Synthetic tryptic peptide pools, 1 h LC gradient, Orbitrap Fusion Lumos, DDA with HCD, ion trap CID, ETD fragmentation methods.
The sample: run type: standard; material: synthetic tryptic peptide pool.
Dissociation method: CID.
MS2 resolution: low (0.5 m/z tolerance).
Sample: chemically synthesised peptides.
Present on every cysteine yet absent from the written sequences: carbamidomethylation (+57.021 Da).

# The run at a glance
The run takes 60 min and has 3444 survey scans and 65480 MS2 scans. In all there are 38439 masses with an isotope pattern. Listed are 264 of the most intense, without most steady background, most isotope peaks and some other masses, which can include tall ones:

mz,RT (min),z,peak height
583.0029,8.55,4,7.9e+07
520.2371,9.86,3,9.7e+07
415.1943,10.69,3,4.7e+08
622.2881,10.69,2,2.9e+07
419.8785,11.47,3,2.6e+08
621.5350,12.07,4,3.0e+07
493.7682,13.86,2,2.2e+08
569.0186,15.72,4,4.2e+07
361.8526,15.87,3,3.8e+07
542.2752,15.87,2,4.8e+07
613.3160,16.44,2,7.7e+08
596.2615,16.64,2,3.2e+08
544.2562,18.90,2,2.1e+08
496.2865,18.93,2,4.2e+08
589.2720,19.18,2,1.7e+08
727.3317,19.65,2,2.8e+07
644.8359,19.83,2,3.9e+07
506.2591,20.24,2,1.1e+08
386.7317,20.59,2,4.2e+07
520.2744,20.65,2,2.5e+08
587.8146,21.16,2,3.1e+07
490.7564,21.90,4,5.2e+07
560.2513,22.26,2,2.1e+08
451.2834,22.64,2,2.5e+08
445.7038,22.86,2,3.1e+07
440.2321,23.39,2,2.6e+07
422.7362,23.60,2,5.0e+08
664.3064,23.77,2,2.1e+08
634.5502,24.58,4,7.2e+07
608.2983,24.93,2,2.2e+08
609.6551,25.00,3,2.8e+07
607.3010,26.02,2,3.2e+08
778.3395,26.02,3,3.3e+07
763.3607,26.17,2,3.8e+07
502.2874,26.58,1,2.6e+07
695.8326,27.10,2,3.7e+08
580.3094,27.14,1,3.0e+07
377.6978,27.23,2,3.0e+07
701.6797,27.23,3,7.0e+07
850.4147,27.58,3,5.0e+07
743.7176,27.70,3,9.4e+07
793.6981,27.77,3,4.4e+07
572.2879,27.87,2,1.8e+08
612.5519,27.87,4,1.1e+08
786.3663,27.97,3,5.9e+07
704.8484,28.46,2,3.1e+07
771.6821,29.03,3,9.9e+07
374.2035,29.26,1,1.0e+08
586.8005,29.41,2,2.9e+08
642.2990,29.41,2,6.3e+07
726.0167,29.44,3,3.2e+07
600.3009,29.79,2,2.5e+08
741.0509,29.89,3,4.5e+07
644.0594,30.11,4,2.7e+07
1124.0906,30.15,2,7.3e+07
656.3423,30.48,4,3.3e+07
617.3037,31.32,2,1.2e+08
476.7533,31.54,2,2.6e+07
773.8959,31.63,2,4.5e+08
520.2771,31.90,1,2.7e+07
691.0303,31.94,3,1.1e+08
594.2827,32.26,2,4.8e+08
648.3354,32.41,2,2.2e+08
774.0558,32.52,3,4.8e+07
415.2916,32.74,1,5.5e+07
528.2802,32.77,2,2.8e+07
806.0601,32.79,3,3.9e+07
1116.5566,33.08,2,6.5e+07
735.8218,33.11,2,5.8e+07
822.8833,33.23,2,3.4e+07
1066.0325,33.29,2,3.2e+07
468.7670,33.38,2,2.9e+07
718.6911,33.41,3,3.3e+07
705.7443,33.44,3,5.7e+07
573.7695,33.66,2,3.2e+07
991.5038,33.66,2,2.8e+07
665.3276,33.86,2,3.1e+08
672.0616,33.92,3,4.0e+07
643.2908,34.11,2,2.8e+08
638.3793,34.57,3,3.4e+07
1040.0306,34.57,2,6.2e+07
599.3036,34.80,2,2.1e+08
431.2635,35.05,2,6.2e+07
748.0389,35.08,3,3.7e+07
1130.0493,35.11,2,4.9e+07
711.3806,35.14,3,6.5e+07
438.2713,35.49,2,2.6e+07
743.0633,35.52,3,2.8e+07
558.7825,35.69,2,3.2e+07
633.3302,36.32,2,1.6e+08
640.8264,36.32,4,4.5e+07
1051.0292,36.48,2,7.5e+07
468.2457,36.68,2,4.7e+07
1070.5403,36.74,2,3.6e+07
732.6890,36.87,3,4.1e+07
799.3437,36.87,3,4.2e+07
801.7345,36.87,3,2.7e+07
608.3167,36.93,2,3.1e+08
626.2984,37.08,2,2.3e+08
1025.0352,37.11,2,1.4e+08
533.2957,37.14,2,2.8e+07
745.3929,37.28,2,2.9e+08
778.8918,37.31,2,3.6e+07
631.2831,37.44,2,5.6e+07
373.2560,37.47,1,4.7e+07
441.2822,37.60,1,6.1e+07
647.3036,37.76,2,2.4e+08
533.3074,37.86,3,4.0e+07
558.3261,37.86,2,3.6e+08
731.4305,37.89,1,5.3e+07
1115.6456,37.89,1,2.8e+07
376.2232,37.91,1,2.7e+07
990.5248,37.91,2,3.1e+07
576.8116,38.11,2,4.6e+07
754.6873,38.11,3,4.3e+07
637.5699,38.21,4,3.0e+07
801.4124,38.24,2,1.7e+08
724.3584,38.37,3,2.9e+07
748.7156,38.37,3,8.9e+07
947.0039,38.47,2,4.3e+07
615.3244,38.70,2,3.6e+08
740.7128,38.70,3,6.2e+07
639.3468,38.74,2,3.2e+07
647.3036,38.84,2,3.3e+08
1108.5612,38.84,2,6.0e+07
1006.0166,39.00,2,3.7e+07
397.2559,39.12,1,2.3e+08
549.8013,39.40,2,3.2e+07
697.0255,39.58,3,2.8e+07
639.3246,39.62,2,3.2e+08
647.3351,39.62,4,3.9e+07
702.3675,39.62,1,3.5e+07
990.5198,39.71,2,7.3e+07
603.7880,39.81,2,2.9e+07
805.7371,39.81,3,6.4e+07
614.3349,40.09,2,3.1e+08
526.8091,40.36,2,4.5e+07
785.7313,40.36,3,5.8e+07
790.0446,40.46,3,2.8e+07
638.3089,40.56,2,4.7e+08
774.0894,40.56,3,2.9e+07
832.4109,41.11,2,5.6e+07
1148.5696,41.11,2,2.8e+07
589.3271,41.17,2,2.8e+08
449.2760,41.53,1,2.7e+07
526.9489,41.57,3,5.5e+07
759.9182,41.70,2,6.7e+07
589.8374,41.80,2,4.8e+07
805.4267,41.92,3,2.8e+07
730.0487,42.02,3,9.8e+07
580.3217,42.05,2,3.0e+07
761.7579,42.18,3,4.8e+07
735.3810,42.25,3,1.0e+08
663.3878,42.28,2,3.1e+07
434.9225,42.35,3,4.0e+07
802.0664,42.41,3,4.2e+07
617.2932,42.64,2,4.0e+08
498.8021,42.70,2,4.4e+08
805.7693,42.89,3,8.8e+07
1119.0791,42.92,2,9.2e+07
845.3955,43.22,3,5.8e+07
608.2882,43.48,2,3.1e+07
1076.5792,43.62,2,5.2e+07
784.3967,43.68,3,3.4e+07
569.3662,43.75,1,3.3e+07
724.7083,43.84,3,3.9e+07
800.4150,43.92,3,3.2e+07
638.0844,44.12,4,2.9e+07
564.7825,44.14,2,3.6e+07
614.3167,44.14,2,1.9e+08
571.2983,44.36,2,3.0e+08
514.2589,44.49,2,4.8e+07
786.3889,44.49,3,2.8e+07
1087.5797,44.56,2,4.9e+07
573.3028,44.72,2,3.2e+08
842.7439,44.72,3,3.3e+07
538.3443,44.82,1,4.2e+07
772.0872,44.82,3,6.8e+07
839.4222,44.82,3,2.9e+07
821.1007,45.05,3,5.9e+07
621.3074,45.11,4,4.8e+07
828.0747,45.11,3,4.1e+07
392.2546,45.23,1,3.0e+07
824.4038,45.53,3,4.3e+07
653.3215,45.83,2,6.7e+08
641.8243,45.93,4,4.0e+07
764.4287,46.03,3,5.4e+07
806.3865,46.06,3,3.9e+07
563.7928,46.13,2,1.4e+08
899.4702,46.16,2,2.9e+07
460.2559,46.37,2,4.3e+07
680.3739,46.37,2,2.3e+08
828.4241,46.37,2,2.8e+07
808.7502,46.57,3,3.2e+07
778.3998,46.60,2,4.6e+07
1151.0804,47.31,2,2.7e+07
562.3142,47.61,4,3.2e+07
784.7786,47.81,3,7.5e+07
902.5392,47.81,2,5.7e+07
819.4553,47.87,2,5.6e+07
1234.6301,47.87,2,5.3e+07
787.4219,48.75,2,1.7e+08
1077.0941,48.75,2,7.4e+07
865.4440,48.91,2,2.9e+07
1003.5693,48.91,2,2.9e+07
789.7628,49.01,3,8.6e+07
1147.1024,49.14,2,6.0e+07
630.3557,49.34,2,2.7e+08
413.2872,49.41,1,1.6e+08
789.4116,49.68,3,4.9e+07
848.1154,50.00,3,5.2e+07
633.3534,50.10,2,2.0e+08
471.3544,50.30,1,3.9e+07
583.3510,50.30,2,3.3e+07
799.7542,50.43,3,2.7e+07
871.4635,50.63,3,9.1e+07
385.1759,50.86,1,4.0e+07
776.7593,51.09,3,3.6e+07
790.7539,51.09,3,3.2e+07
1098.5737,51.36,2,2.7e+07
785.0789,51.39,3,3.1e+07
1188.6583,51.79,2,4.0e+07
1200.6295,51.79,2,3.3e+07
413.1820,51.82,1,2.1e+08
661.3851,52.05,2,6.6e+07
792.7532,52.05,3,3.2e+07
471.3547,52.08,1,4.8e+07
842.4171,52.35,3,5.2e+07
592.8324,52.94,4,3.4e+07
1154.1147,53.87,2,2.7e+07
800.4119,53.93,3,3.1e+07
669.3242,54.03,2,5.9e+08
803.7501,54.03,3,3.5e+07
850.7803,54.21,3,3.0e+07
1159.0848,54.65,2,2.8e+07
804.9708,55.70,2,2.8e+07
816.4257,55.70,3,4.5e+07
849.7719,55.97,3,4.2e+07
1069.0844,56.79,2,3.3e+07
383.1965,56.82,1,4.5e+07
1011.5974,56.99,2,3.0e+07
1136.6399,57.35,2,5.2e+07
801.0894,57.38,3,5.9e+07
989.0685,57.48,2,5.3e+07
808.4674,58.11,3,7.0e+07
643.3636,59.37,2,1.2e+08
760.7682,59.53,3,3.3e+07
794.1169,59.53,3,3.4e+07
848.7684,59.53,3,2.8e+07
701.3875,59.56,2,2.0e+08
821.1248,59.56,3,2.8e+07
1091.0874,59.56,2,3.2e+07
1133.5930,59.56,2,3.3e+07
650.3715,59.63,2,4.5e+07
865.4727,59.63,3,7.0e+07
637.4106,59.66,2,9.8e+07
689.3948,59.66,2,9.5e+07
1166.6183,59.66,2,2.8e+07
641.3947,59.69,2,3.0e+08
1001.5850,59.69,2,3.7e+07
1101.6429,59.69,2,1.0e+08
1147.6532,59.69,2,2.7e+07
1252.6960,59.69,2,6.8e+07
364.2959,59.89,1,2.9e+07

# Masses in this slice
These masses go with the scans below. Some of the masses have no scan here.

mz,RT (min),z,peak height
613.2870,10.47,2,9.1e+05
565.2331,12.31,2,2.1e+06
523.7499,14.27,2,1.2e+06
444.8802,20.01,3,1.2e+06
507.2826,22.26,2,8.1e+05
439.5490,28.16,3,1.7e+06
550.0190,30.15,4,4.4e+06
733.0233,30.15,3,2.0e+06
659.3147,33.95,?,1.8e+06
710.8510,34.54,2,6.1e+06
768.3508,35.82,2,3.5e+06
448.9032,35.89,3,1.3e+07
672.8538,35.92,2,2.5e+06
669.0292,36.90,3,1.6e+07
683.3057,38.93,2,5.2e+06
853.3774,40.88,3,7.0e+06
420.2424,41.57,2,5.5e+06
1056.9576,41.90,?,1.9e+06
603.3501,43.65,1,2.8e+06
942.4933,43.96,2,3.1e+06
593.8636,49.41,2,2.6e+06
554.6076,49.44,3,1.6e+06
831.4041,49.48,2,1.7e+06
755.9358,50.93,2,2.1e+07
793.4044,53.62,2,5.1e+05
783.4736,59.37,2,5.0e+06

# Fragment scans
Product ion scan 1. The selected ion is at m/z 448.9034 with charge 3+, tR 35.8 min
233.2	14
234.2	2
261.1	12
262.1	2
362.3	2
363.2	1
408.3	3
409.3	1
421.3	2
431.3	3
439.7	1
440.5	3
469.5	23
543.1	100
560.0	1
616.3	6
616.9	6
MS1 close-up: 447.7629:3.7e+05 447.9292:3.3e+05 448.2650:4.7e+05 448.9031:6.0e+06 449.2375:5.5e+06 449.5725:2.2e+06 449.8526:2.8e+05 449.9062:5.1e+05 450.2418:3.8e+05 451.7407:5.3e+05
Peptide: LFFPEGGALKEH [fairly high]
Identified fragments: 233.2 -> a2 | 261.1 -> b2 | 362.3 -> y10+++ | 408.3 -> b3 | 409.3 -> b3 M+1 | 469.5 -> y9++ | 543.1 -> y10++

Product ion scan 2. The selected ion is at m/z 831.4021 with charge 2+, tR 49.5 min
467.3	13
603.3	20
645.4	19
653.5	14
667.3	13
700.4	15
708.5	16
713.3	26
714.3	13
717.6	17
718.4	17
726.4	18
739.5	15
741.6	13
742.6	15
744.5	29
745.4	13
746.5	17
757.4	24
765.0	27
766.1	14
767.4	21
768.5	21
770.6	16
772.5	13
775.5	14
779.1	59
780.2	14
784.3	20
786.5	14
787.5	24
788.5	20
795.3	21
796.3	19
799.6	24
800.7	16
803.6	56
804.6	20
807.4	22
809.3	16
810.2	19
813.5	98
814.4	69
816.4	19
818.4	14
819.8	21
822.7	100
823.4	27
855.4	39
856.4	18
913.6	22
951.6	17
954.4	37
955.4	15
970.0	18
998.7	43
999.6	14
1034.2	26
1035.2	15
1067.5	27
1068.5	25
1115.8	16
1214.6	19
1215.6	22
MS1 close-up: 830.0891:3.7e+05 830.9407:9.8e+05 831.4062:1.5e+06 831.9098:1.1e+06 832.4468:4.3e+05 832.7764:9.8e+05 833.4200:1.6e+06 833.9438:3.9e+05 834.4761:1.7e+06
Peptide: GYNLFLVAAHEFGHS [fairly high]
Identified fragments: 708.5 -> b6 | 713.3 -> y6 | 714.3 -> y6 M+1 | 779.1 -> b14++ | 784.3 -> y7 | 807.4 -> b7 | 822.7 -> precursor-H2O++ | 855.4 -> y8 | 856.4 -> y8 M+1 | 954.4 -> y9 | 955.4 -> y9 M+1 | 1067.5 -> y10 | 1214.6 -> y11 | 1215.6 -> b11

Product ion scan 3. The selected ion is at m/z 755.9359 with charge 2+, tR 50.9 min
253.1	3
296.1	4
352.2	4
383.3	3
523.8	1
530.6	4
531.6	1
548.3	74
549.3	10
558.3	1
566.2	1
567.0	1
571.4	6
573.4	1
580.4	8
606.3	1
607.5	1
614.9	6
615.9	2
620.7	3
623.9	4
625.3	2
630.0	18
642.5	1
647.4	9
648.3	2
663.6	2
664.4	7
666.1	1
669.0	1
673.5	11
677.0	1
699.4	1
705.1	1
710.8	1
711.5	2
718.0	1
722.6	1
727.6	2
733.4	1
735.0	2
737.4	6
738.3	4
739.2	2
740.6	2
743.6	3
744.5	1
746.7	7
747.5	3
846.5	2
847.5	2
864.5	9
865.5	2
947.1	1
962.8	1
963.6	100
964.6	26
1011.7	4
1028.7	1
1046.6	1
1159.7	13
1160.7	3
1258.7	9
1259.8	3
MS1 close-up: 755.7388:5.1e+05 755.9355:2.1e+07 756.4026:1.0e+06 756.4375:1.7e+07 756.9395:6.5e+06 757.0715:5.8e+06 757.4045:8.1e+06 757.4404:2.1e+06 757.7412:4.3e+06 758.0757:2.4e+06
Peptide: IALTHGASLVPVVSF [high]
Identified fragments: 253.1 -> y2 | 352.2 -> y3 | 548.3 -> y5 | 549.3 -> y5 M+1 | 580.4 -> b12++ | 630.0 -> b13++ | 647.4 -> y6 | 648.3 -> y6 M+1 | 664.4 -> b7 | 673.5 -> b14++ | 846.5 -> b9-H2O | 864.5 -> b9 | 865.5 -> b9 M+1 | 963.6 -> b10 | 964.6 -> b10 M+1 | 1159.7 -> b12 | 1160.7 -> b12 M+1 | 1258.7 -> b13 | 1259.8 -> b13 M+1

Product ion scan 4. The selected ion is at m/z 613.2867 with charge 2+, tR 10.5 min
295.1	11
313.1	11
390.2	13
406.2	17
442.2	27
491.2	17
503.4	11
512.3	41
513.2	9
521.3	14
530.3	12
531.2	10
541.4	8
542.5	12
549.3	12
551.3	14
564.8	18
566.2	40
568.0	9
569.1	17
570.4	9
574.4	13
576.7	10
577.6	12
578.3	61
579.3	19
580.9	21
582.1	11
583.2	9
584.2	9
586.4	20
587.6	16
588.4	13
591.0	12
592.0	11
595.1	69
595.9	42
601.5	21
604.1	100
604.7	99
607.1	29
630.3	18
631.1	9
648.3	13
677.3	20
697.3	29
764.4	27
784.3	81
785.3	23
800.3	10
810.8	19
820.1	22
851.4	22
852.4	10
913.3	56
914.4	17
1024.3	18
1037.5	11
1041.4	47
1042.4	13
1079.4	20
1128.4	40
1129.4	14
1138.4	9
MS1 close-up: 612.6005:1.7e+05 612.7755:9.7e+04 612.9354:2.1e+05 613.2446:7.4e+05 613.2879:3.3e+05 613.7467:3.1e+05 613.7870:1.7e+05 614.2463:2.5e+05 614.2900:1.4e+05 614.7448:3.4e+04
Peptide: TSDASSVSTSQR [high]
Identified fragments: 390.2 -> y3 | 491.2 -> y4 | 549.3 -> b6 | 578.3 -> y5 | 579.3 -> y5 M+1 | 604.1 -> precursor-H2O++ | 630.3 -> b7-H2O | 648.3 -> b7 | 677.3 -> y6 | 764.4 -> y7 | 851.4 -> y8 | 852.4 -> y8 M+1 | 1037.5 -> y10

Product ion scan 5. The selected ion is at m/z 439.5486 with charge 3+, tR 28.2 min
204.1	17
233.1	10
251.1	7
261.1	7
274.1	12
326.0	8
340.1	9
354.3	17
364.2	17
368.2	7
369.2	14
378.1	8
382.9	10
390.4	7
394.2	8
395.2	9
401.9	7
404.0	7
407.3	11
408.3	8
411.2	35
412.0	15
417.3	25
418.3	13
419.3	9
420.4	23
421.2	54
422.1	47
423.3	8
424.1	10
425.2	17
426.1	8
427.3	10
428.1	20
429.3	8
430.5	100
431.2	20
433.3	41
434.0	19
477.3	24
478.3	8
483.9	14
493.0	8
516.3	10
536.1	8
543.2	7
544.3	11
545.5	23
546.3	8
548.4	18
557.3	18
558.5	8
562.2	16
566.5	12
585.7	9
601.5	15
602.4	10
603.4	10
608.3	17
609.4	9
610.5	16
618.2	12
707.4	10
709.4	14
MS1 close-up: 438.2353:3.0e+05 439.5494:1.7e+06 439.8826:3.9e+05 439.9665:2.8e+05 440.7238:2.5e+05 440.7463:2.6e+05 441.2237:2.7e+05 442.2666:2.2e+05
Peptide: PELHMFQTEGK [high]
Identified fragments: 204.1 -> y2 | 340.1 -> b3 | 378.1 -> b6++ | 421.2 -> y7++ | 477.3 -> b4 | 478.3 -> b4 M+1 | 493.0 -> b8++ | 557.3 -> b9++ | 562.2 -> y5 | 585.7 -> b10++ | 608.3 -> b5 | 609.4 -> b5 M+1 | 610.5 -> y10++ | 709.4 -> y6

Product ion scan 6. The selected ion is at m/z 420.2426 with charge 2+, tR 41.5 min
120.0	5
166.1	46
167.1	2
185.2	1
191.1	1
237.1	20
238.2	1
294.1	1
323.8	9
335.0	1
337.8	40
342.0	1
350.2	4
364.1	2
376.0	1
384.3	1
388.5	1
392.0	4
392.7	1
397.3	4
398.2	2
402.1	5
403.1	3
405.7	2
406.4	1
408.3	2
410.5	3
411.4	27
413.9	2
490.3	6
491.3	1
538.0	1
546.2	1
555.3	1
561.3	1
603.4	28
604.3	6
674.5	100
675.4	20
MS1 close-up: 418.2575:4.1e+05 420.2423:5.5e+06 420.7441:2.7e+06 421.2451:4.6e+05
Peptide: GHVPVLAF [high]
Identified fragments: 120.0 -> imm F | 166.1 -> y1 | 237.1 -> y2 | 337.8 -> b7++ | 350.2 -> y3 | 392.0 -> y7++ | 411.4 -> precursor-H2O++ | 490.3 -> b5 | 491.3 -> b5 M+1 | 603.4 -> b6 | 604.3 -> b6 M+1 | 674.5 -> b7 | 675.4 -> b7 M+1

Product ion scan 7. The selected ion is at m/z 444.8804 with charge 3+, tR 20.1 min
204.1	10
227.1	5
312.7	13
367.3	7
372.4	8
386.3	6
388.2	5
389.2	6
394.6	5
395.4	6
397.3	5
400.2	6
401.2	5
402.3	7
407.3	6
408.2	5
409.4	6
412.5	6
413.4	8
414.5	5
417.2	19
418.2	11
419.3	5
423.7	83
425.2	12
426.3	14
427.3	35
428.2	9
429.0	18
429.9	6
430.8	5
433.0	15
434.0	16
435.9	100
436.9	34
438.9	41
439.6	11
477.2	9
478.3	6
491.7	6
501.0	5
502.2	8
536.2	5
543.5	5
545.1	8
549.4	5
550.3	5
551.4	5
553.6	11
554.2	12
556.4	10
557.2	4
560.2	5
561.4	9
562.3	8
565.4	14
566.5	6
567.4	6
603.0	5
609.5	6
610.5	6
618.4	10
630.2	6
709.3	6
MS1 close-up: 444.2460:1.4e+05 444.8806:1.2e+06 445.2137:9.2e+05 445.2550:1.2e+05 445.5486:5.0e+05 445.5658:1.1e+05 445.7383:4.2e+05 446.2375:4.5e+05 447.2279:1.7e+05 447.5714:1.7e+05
Against scan 5, the neutral mass is about 16.00 Da heavier. The peaks in common include scan 5's b4, y2 and y6. Moved by the same mass, divided by the ion's charge: scan 5's b9++ to 565.4, y7++ to 429.0, y10++ to 618.4.
Peptide: PELHM[Oxidation]FQTEGK [high]
Identified fragments: 204.1 -> y2 | 227.1 -> b2 | 312.7 -> b5++ | 417.2 -> y4-NH3 | 429.0 -> y7++ | 434.0 -> y4 | 438.9 -> precursor-H2O+++ | 477.2 -> b4 | 554.2 -> y9++ | 556.4 -> b9-H2O++ | 565.4 -> b9++ | 618.4 -> y10++ | 709.3 -> y6

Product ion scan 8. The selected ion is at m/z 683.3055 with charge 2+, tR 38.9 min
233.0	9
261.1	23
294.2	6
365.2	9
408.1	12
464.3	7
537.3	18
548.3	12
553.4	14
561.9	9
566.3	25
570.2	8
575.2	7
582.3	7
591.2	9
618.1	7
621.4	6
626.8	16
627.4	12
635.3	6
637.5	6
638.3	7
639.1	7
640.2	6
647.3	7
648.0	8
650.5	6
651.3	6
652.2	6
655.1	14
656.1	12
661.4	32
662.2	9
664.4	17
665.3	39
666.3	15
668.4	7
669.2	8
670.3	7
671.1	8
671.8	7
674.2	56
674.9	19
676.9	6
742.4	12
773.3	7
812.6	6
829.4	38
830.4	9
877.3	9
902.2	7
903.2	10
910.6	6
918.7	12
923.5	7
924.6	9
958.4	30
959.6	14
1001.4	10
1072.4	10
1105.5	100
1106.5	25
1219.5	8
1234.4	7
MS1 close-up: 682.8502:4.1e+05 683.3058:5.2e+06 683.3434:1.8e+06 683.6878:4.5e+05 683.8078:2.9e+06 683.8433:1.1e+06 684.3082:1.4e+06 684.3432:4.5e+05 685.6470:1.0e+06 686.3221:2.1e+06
Peptide: MEFESDYVAFK [high]
Identified fragments: 233.0 -> a2 | 261.1 -> b2 | 294.2 -> y2 | 365.2 -> y3 | 408.1 -> b3 | 464.3 -> y4 | 537.3 -> b4 | 553.4 -> y9++ | 627.4 -> y5 | 674.2 -> precursor-H2O++ | 742.4 -> y6 | 829.4 -> y7 | 830.4 -> y7 M+1 | 902.2 -> b7 | 958.4 -> y8 | 959.6 -> y8 M+1 | 1001.4 -> b8 | 1072.4 -> b9 | 1105.5 -> y9 | 1106.5 -> y9 M+1 | 1219.5 -> b10 | 1234.4 -> y10

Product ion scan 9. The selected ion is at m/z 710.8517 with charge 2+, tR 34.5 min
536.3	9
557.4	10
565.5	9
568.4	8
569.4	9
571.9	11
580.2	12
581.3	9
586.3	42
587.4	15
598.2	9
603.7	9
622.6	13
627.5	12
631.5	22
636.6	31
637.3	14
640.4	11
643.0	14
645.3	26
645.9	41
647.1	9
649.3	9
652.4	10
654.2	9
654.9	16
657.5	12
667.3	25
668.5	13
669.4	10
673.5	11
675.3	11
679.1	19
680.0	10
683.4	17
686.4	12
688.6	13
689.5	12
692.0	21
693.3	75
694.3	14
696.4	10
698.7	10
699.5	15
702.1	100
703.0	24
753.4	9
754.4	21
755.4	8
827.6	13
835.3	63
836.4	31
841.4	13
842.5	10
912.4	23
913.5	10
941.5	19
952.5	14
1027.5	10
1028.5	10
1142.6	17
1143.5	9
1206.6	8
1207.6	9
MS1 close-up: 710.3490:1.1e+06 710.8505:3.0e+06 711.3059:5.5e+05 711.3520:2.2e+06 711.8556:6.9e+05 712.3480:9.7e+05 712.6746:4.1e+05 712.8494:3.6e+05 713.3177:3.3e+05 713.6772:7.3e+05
Peptide: ITKNEPASADDFL [high]
Identified fragments: 568.4 -> b5-H2O | 580.2 -> y5 | 586.3 -> b5 | 587.4 -> b5 M+1 | 649.3 -> y6-H2O | 667.3 -> y6 | 668.5 -> y6 M+1 | 683.4 -> b6 | 702.1 -> precursor-H2O++ | 754.4 -> b7 | 755.4 -> b7 M+1 | 835.3 -> y8 | 836.4 -> y8 M+1 | 841.4 -> b8 | 912.4 -> b9 | 913.5 -> b9 M+1 | 1027.5 -> b10 | 1142.6 -> b11 | 1143.5 -> b11 M+1 | 1206.6 -> y11

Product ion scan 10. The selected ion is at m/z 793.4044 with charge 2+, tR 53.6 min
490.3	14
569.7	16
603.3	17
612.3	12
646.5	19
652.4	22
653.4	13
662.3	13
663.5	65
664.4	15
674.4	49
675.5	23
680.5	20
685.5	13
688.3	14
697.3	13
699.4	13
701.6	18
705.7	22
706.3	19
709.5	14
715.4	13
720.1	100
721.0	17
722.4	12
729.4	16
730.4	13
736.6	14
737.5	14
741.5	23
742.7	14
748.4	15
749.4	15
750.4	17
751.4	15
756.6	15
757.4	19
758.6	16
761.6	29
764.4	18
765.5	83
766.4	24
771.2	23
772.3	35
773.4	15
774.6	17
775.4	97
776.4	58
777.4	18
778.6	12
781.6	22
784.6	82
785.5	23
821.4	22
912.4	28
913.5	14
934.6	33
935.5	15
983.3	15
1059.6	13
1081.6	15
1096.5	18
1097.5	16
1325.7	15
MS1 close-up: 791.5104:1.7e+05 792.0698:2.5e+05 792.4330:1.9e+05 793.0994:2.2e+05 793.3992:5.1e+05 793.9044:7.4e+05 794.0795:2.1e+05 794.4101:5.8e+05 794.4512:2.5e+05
Compared with scan 6, the neutral mass is about 746.32 Da heavier. Shared peaks include scan 6's b5, b6 and b7. Moved by the same mass: that scan's y1 to 912.4 (y7 here), y2 to 983.3 (y8 here), y3 to 1096.5 (y9 here).
Peptide: GHVPVLAFIM[Oxidation]EDLE [high]
Identified fragments: 490.3 -> b5 | 603.3 -> b6 | 652.4 -> y5 | 663.5 -> b12++ | 674.4 -> b7 | 675.5 -> b7 M+1 | 720.1 -> b13++ | 784.6 -> precursor-H2O++ | 821.4 -> b8 | 912.4 -> y7 | 913.5 -> y7 M+1 | 934.6 -> b9 | 935.5 -> b9 M+1 | 983.3 -> y8 | 1081.6 -> b10 | 1096.5 -> y9 | 1325.7 -> b12

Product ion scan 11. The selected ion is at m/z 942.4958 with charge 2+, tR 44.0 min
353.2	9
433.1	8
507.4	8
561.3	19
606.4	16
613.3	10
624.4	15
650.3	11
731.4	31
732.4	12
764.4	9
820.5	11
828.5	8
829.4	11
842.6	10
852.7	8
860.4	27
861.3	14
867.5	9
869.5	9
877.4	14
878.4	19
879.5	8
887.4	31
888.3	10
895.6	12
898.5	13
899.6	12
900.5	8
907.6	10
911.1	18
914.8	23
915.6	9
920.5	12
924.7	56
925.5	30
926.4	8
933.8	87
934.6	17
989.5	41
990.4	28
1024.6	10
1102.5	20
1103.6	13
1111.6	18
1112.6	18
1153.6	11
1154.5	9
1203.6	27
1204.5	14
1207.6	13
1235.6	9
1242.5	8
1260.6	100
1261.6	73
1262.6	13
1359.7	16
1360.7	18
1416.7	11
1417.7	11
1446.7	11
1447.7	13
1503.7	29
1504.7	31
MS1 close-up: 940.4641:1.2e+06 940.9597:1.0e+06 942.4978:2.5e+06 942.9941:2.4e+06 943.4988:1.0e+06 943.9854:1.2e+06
Peptide: PGLIGSVGTLEEGIQEER [fairly high]
Identified fragments: 353.2 -> a4 | 433.1 -> y3 | 507.4 -> b6-H2O | 561.3 -> y4 | 606.4 -> b7-H2O | 624.4 -> b7 | 731.4 -> y6 | 732.4 -> y6 M+1 | 764.4 -> b9-H2O | 860.4 -> y7 | 861.3 -> y7 M+1 | 867.5 -> a10 | 895.6 -> b10 | 933.8 -> precursor-H2O++ | 989.5 -> y8 | 990.4 -> y8 M+1 | 1024.6 -> b11 | 1102.5 -> y9 | 1103.6 -> y9 M+1 | 1153.6 -> b12 | 1154.5 -> b12 M+1 | 1203.6 -> y10 | 1204.5 -> y10 M+1 | 1260.6 -> y11 | 1261.6 -> y11 M+1 | 1359.7 -> y12 | 1446.7 -> y13 | 1503.7 -> y14 | 1504.7 -> y14 M+1

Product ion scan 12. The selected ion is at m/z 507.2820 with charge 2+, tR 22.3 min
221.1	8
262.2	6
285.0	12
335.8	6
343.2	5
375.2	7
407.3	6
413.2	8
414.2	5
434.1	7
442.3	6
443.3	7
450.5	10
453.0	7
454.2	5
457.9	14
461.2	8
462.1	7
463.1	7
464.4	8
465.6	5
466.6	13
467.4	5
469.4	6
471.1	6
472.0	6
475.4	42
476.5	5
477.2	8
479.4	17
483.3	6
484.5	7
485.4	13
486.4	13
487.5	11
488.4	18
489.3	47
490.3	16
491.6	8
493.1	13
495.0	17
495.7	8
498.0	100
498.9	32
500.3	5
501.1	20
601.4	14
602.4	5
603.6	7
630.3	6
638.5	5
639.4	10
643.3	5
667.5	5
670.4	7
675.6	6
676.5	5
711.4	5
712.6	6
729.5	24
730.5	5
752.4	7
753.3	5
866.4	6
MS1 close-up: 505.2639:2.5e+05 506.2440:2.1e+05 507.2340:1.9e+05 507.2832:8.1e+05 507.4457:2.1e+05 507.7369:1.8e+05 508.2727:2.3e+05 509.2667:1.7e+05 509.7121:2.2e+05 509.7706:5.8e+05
Peptide: M[Oxidation]HQLLLSR [high]
Identified fragments: 262.2 -> y2 | 285.0 -> b2 | 375.2 -> y3 | 413.2 -> b3 | 488.4 -> y4 | 498.0 -> precursor-H2O++ | 601.4 -> y5 | 602.4 -> y5 M+1 | 639.4 -> b5 | 711.4 -> y6-H2O | 729.5 -> y6 | 730.5 -> y6 M+1 | 752.4 -> b6 | 866.4 -> y7

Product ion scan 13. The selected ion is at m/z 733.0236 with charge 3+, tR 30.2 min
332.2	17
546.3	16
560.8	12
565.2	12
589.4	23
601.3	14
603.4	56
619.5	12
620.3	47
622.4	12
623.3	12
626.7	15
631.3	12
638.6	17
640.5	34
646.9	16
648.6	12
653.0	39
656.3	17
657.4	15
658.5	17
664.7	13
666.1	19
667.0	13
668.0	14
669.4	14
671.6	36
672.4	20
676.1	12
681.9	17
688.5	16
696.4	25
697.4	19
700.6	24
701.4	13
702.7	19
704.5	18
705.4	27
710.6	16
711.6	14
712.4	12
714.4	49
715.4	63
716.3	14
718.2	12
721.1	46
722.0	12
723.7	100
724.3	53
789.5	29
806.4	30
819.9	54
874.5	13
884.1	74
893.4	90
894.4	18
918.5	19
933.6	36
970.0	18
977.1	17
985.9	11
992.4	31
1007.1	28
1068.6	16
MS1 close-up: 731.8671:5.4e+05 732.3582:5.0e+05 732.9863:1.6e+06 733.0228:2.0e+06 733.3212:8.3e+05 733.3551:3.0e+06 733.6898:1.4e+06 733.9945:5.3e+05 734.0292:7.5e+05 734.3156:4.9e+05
Peptide: ALFVKTCTFHVSGEPSTCR [high]
Identified fragments: 332.2 -> b3 | 565.2 -> y10++ | 603.4 -> b10++ | 620.3 -> y5 | 653.0 -> b11++ | 671.6 -> y17+++ | 696.4 -> b12++ | 806.4 -> y7 | 819.9 -> y14++ | 884.1 -> y15++ | 893.4 -> y8 | 894.4 -> y8 M+1 | 933.6 -> y16++ | 992.4 -> y9 | 1007.1 -> y17++ | 1068.6 -> b9

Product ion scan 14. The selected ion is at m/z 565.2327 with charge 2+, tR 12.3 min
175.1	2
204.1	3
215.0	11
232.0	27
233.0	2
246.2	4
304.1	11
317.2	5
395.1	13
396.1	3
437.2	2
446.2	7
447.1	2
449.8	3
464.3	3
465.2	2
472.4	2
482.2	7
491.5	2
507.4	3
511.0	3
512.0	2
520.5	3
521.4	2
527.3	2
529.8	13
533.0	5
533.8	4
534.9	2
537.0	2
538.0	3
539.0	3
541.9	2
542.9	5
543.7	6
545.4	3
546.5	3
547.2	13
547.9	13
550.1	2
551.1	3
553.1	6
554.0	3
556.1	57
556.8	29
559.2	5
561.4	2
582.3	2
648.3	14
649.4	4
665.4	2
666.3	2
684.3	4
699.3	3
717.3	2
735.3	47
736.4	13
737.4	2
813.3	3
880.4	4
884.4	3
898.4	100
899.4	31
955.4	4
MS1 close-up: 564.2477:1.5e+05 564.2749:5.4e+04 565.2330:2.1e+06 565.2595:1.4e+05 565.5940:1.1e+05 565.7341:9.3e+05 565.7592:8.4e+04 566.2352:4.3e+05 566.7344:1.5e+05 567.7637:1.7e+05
Peptide: ACYSSDEAAR [high]
Identified fragments: 175.1 -> y1 | 204.1 -> a2 | 215.0 -> b2-NH3 | 232.0 -> b2 | 246.2 -> y2 | 317.2 -> y3 | 395.1 -> b3 | 396.1 -> b3 M+1 | 446.2 -> y4 | 447.1 -> y4 M+1 | 449.8 -> y8++ | 464.3 -> b4-H2O | 482.2 -> b4 | 529.8 -> y9++ | 556.1 -> precursor-H2O++ | 648.3 -> y6 | 649.4 -> y6 M+1 | 684.3 -> b6 | 717.3 -> y7-H2O | 735.3 -> y7 | 736.4 -> y7 M+1 | 813.3 -> b7 | 880.4 -> y8-H2O | 884.4 -> b8 | 898.4 -> y8 | 899.4 -> y8 M+1 | 955.4 -> b9

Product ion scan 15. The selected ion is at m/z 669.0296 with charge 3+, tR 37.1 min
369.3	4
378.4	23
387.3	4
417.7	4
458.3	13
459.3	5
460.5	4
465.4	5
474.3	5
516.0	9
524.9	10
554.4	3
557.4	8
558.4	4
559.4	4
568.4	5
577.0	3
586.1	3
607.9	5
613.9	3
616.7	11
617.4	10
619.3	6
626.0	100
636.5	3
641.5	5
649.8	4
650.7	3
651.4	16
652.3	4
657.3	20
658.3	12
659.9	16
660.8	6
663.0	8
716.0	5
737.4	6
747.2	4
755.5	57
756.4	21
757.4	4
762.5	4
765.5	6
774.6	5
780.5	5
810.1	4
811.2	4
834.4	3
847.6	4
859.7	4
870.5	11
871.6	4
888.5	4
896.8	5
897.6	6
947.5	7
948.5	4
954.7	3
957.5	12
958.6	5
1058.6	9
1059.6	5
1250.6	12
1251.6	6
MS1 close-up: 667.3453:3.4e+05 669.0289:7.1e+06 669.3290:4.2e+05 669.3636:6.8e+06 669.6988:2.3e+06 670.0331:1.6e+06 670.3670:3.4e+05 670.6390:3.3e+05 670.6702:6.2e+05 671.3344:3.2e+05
Peptide: PDVGLHQSLTSDPTVAVLR [high]
Identified fragments: 378.4 -> y7++ | 387.3 -> y3 | 417.7 -> b8++ | 458.3 -> y4 | 459.3 -> y4 M+1 | 474.3 -> b9++ | 516.0 -> b10-H2O++ | 524.9 -> b10++ | 557.4 -> y5 | 558.4 -> y5 M+1 | 568.4 -> b11++ | 616.7 -> b12-H2O++ | 619.3 -> b6 | 626.0 -> b12++ | 737.4 -> y7-H2O | 755.5 -> y7 | 756.4 -> y7 M+1 | 762.5 -> y14++ | 834.4 -> b8 | 847.6 -> y16++ | 870.5 -> y8 | 871.6 -> y8 M+1 | 947.5 -> b9 | 948.5 -> b9 M+1 | 957.5 -> y9 | 958.6 -> y9 M+1 | 1058.6 -> y10 | 1059.6 -> y10 M+1 | 1250.6 -> b12 | 1251.6 -> b12 M+1

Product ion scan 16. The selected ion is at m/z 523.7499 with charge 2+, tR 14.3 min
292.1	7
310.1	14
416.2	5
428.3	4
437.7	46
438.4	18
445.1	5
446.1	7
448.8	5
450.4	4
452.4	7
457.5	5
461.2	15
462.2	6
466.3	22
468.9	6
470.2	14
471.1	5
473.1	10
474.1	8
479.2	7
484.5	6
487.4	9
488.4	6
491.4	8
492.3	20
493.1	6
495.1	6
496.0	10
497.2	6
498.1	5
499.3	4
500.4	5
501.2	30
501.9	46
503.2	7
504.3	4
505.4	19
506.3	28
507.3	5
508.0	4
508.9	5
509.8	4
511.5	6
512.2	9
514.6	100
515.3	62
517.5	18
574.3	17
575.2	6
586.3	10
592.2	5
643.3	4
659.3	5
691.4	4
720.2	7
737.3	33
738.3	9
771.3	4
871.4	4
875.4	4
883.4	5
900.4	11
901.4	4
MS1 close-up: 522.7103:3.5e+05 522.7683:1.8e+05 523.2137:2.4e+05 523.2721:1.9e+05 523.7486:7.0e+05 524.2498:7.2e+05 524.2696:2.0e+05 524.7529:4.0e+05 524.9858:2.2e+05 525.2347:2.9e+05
Peptide: DGHYLGGAEK [high]
Identified fragments: 292.1 -> b3-H2O | 310.1 -> b3 | 437.7 -> y8++ | 445.1 -> a4 | 461.2 -> y5 | 462.2 -> y5 M+1 | 466.3 -> y9++ | 473.1 -> b4 | 514.6 -> precursor-H2O++ | 574.3 -> y6 | 575.2 -> y6 M+1 | 586.3 -> b5 | 643.3 -> b6 | 737.3 -> y7 | 738.3 -> y7 M+1 | 771.3 -> b8 | 900.4 -> b9 | 901.4 -> b9 M+1

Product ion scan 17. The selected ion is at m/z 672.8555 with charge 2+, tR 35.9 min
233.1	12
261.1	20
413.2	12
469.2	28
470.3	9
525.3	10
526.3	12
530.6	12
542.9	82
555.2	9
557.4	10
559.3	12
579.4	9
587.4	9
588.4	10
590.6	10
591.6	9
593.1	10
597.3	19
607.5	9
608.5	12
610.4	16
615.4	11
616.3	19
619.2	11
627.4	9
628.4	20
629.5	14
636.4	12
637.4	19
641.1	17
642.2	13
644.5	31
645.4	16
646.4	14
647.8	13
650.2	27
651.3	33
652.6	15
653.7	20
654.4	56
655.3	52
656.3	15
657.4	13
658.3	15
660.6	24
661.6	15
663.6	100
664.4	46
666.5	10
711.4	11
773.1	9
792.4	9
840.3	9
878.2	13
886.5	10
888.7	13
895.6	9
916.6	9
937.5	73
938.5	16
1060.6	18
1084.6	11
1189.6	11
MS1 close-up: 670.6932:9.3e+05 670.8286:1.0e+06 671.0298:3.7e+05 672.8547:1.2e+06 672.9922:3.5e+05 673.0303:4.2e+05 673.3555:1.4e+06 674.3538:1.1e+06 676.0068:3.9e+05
Same neutral mass as scan 1, in a different charge state and at about the same time. Recurring here: scan 1's b2, y9++ and y10++.
Peptide: LFFPEGGALKEH [fairly high]
Identified fragments: 233.1 -> a2 | 261.1 -> b2 | 413.2 -> y3 | 469.2 -> y9++ | 526.3 -> y4 | 542.9 -> y10++ | 597.3 -> y5 | 616.3 -> b5-H2O | 654.4 -> y6 | 663.6 -> precursor-H2O++ | 711.4 -> y7 | 840.3 -> y8 | 937.5 -> y9 | 938.5 -> y9 M+1 | 1060.6 -> b10 | 1084.6 -> y10 | 1189.6 -> b11

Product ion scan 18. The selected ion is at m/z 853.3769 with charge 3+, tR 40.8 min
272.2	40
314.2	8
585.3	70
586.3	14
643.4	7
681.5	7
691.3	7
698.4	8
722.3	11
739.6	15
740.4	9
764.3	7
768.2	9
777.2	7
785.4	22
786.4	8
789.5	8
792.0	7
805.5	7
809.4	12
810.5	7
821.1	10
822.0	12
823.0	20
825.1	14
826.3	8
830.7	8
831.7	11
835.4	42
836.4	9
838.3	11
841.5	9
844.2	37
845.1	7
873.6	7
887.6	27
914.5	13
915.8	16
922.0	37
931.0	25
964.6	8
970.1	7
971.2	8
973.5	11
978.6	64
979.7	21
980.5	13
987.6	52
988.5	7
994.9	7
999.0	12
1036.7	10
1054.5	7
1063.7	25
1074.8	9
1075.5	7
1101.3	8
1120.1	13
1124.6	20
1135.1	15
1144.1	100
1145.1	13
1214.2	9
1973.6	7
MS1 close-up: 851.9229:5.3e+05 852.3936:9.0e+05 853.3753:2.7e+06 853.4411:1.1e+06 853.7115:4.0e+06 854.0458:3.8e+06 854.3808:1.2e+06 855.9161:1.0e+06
Peptide: MGMIEEEESDHLGWESLPTDPR [high]
Identified fragments: 272.2 -> y2 | 585.3 -> y5 | 586.3 -> y5 M+1 | 681.5 -> y6-NH3 | 691.3 -> b6 | 698.4 -> y6 | 785.4 -> y7 | 786.4 -> y7 M+1 | 805.5 -> y14++ | 823.0 -> b14++ | 887.6 -> b15++ | 914.5 -> y8 | 922.0 -> b16-H2O++ | 931.0 -> b16++ | 978.6 -> b17-H2O++ | 987.6 -> b17++ | 999.0 -> y17++ | 1054.5 -> y18-H2O++ | 1063.7 -> y18++ | 1120.1 -> y19++ | 1135.1 -> b20-H2O++ | 1144.1 -> b20++ | 1214.2 -> y21++ | 1973.6 -> b17

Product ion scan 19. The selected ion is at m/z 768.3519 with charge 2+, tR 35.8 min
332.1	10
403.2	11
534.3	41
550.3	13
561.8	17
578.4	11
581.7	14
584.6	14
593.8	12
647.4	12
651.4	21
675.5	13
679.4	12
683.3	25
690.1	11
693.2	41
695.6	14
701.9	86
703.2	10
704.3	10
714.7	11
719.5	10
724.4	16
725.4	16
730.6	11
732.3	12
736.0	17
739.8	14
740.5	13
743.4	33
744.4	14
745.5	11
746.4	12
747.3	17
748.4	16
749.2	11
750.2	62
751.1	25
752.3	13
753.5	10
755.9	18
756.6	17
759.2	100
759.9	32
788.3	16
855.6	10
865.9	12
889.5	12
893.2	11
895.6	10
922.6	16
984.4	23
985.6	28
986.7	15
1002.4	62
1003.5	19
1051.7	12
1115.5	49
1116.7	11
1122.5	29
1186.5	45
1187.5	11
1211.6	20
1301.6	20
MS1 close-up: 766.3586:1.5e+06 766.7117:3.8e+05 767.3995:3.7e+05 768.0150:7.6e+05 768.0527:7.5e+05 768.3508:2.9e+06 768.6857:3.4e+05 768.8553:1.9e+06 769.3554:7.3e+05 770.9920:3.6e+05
Peptide: SSHTNNFTILADTD [high]
Identified fragments: 332.1 -> y3-H2O | 534.3 -> y5 | 647.4 -> y6 | 701.9 -> b13++ | 748.4 -> y7 | 759.2 -> precursor-H2O++ | 788.3 -> b7 | 889.5 -> b8 | 895.6 -> y8 | 984.4 -> b9-H2O | 1002.4 -> b9 | 1003.5 -> b9 M+1 | 1115.5 -> b10 | 1116.7 -> b10 M+1 | 1186.5 -> b11 | 1187.5 -> b11 M+1 | 1301.6 -> b12

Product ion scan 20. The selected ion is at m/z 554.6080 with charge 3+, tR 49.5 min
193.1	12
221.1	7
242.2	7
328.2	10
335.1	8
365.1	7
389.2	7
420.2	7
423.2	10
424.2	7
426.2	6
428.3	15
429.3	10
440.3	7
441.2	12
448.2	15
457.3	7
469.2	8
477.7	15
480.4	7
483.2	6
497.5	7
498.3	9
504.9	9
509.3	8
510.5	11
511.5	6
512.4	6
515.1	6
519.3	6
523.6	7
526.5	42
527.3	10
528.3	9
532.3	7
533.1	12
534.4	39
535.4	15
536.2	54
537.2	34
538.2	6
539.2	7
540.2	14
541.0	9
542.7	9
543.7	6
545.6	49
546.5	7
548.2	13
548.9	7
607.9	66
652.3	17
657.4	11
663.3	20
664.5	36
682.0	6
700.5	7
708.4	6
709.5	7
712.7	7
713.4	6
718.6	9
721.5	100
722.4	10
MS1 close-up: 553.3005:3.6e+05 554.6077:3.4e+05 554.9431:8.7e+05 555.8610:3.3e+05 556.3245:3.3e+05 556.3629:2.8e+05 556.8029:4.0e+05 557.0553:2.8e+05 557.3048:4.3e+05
Peptide: GYNLFLVAAHEFGHS [high]
Identified fragments: 193.1 -> a2 | 221.1 -> b2 | 335.1 -> b3 | 428.3 -> y8++ | 448.2 -> b4 | 477.7 -> y9++ | 534.4 -> y10++ | 607.9 -> y11++ | 664.5 -> y12++ | 682.0 -> b12++ | 708.4 -> b6 | 721.5 -> y13++

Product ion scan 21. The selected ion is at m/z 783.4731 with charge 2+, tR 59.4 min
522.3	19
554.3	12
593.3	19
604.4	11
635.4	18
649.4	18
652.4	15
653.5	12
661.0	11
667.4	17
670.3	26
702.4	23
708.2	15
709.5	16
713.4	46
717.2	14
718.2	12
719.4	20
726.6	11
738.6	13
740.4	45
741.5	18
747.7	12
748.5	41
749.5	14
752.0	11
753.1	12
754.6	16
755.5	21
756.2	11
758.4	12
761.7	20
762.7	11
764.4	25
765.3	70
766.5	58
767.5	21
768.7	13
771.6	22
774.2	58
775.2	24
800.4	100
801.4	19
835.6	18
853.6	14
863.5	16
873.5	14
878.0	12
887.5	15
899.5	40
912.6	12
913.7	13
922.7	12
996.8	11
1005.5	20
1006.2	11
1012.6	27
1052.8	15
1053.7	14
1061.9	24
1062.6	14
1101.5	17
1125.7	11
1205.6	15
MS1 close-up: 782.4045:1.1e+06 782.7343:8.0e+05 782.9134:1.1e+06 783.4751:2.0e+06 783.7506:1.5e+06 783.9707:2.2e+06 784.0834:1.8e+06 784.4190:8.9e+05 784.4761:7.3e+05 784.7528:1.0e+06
Peptide: LLTILLVSPILM[Oxidation]HS [high]
Identified fragments: 554.3 -> b5 | 649.4 -> b6-H2O | 667.4 -> b6 | 670.3 -> y12++ | 713.4 -> y6 | 748.5 -> b7-H2O | 749.5 -> b7-H2O M+1 | 774.2 -> precursor-H2O++ | 800.4 -> y7 | 801.4 -> y7 M+1 | 835.6 -> b8-H2O | 853.6 -> b8 | 899.5 -> y8 | 1012.6 -> y9 | 1125.7 -> y10

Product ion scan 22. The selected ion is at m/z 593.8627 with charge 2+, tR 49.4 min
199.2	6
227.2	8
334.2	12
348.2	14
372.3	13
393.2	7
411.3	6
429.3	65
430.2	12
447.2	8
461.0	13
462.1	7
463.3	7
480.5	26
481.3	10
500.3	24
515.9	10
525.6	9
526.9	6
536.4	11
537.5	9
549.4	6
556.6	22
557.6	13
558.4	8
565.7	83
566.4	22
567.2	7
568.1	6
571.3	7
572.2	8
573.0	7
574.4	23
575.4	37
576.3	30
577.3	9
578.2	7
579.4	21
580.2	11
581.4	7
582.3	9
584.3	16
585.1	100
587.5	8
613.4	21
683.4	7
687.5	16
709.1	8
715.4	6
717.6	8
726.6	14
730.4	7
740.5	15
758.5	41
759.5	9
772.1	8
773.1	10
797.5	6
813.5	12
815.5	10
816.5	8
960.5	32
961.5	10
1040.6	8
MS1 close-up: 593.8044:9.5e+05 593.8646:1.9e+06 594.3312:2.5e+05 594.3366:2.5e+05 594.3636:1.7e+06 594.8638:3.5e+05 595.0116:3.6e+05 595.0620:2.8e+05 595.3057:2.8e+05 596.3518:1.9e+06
Peptide: LLFSLLAGPQK [high]
Identified fragments: 199.2 -> a2 | 227.2 -> b2 | 372.3 -> y3 | 411.3 -> y4-H2O | 429.3 -> y4 | 430.2 -> y4 M+1 | 500.3 -> y5 | 574.4 -> b5 | 585.1 -> precursor-H2O++ | 613.4 -> y6 | 687.5 -> b6 | 726.6 -> y7 | 740.5 -> b7-H2O | 758.5 -> b7 | 759.5 -> b7 M+1 | 797.5 -> b8-H2O | 813.5 -> y8 | 815.5 -> b8 | 960.5 -> y9 | 961.5 -> y9 M+1 | 1040.6 -> b10

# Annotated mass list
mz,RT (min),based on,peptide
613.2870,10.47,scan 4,TSDASSVSTSQR
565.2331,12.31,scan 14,ACYSSDEAAR
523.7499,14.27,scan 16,DGHYLGGAEK
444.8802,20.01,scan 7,PELHM[Oxidation]FQTEGK
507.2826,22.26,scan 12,M[Oxidation]HQLLLSR
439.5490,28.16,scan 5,PELHMFQTEGK
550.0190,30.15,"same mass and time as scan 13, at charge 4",ALFVKTCTFHVSGEPSTCR
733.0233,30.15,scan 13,ALFVKTCTFHVSGEPSTCR
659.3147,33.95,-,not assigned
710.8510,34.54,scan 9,ITKNEPASADDFL
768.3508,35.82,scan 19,SSHTNNFTILADTD
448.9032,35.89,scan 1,LFFPEGGALKEH
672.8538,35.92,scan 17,LFFPEGGALKEH
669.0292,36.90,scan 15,PDVGLHQSLTSDPTVAVLR
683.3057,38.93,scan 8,MEFESDYVAFK
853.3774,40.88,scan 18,MGMIEEEESDHLGWESLPTDPR
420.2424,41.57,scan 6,GHVPVLAF
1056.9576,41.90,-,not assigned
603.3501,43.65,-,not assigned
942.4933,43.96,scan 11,PGLIGSVGTLEEGIQEER
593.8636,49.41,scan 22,LLFSLLAGPQK
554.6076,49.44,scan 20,GYNLFLVAAHEFGHS
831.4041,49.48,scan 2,GYNLFLVAAHEFGHS
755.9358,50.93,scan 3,IALTHGASLVPVVSF
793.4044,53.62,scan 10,GHVPVLAFIM[Oxidation]EDLE
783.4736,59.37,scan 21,LLTILLVSPILM[Oxidation]HS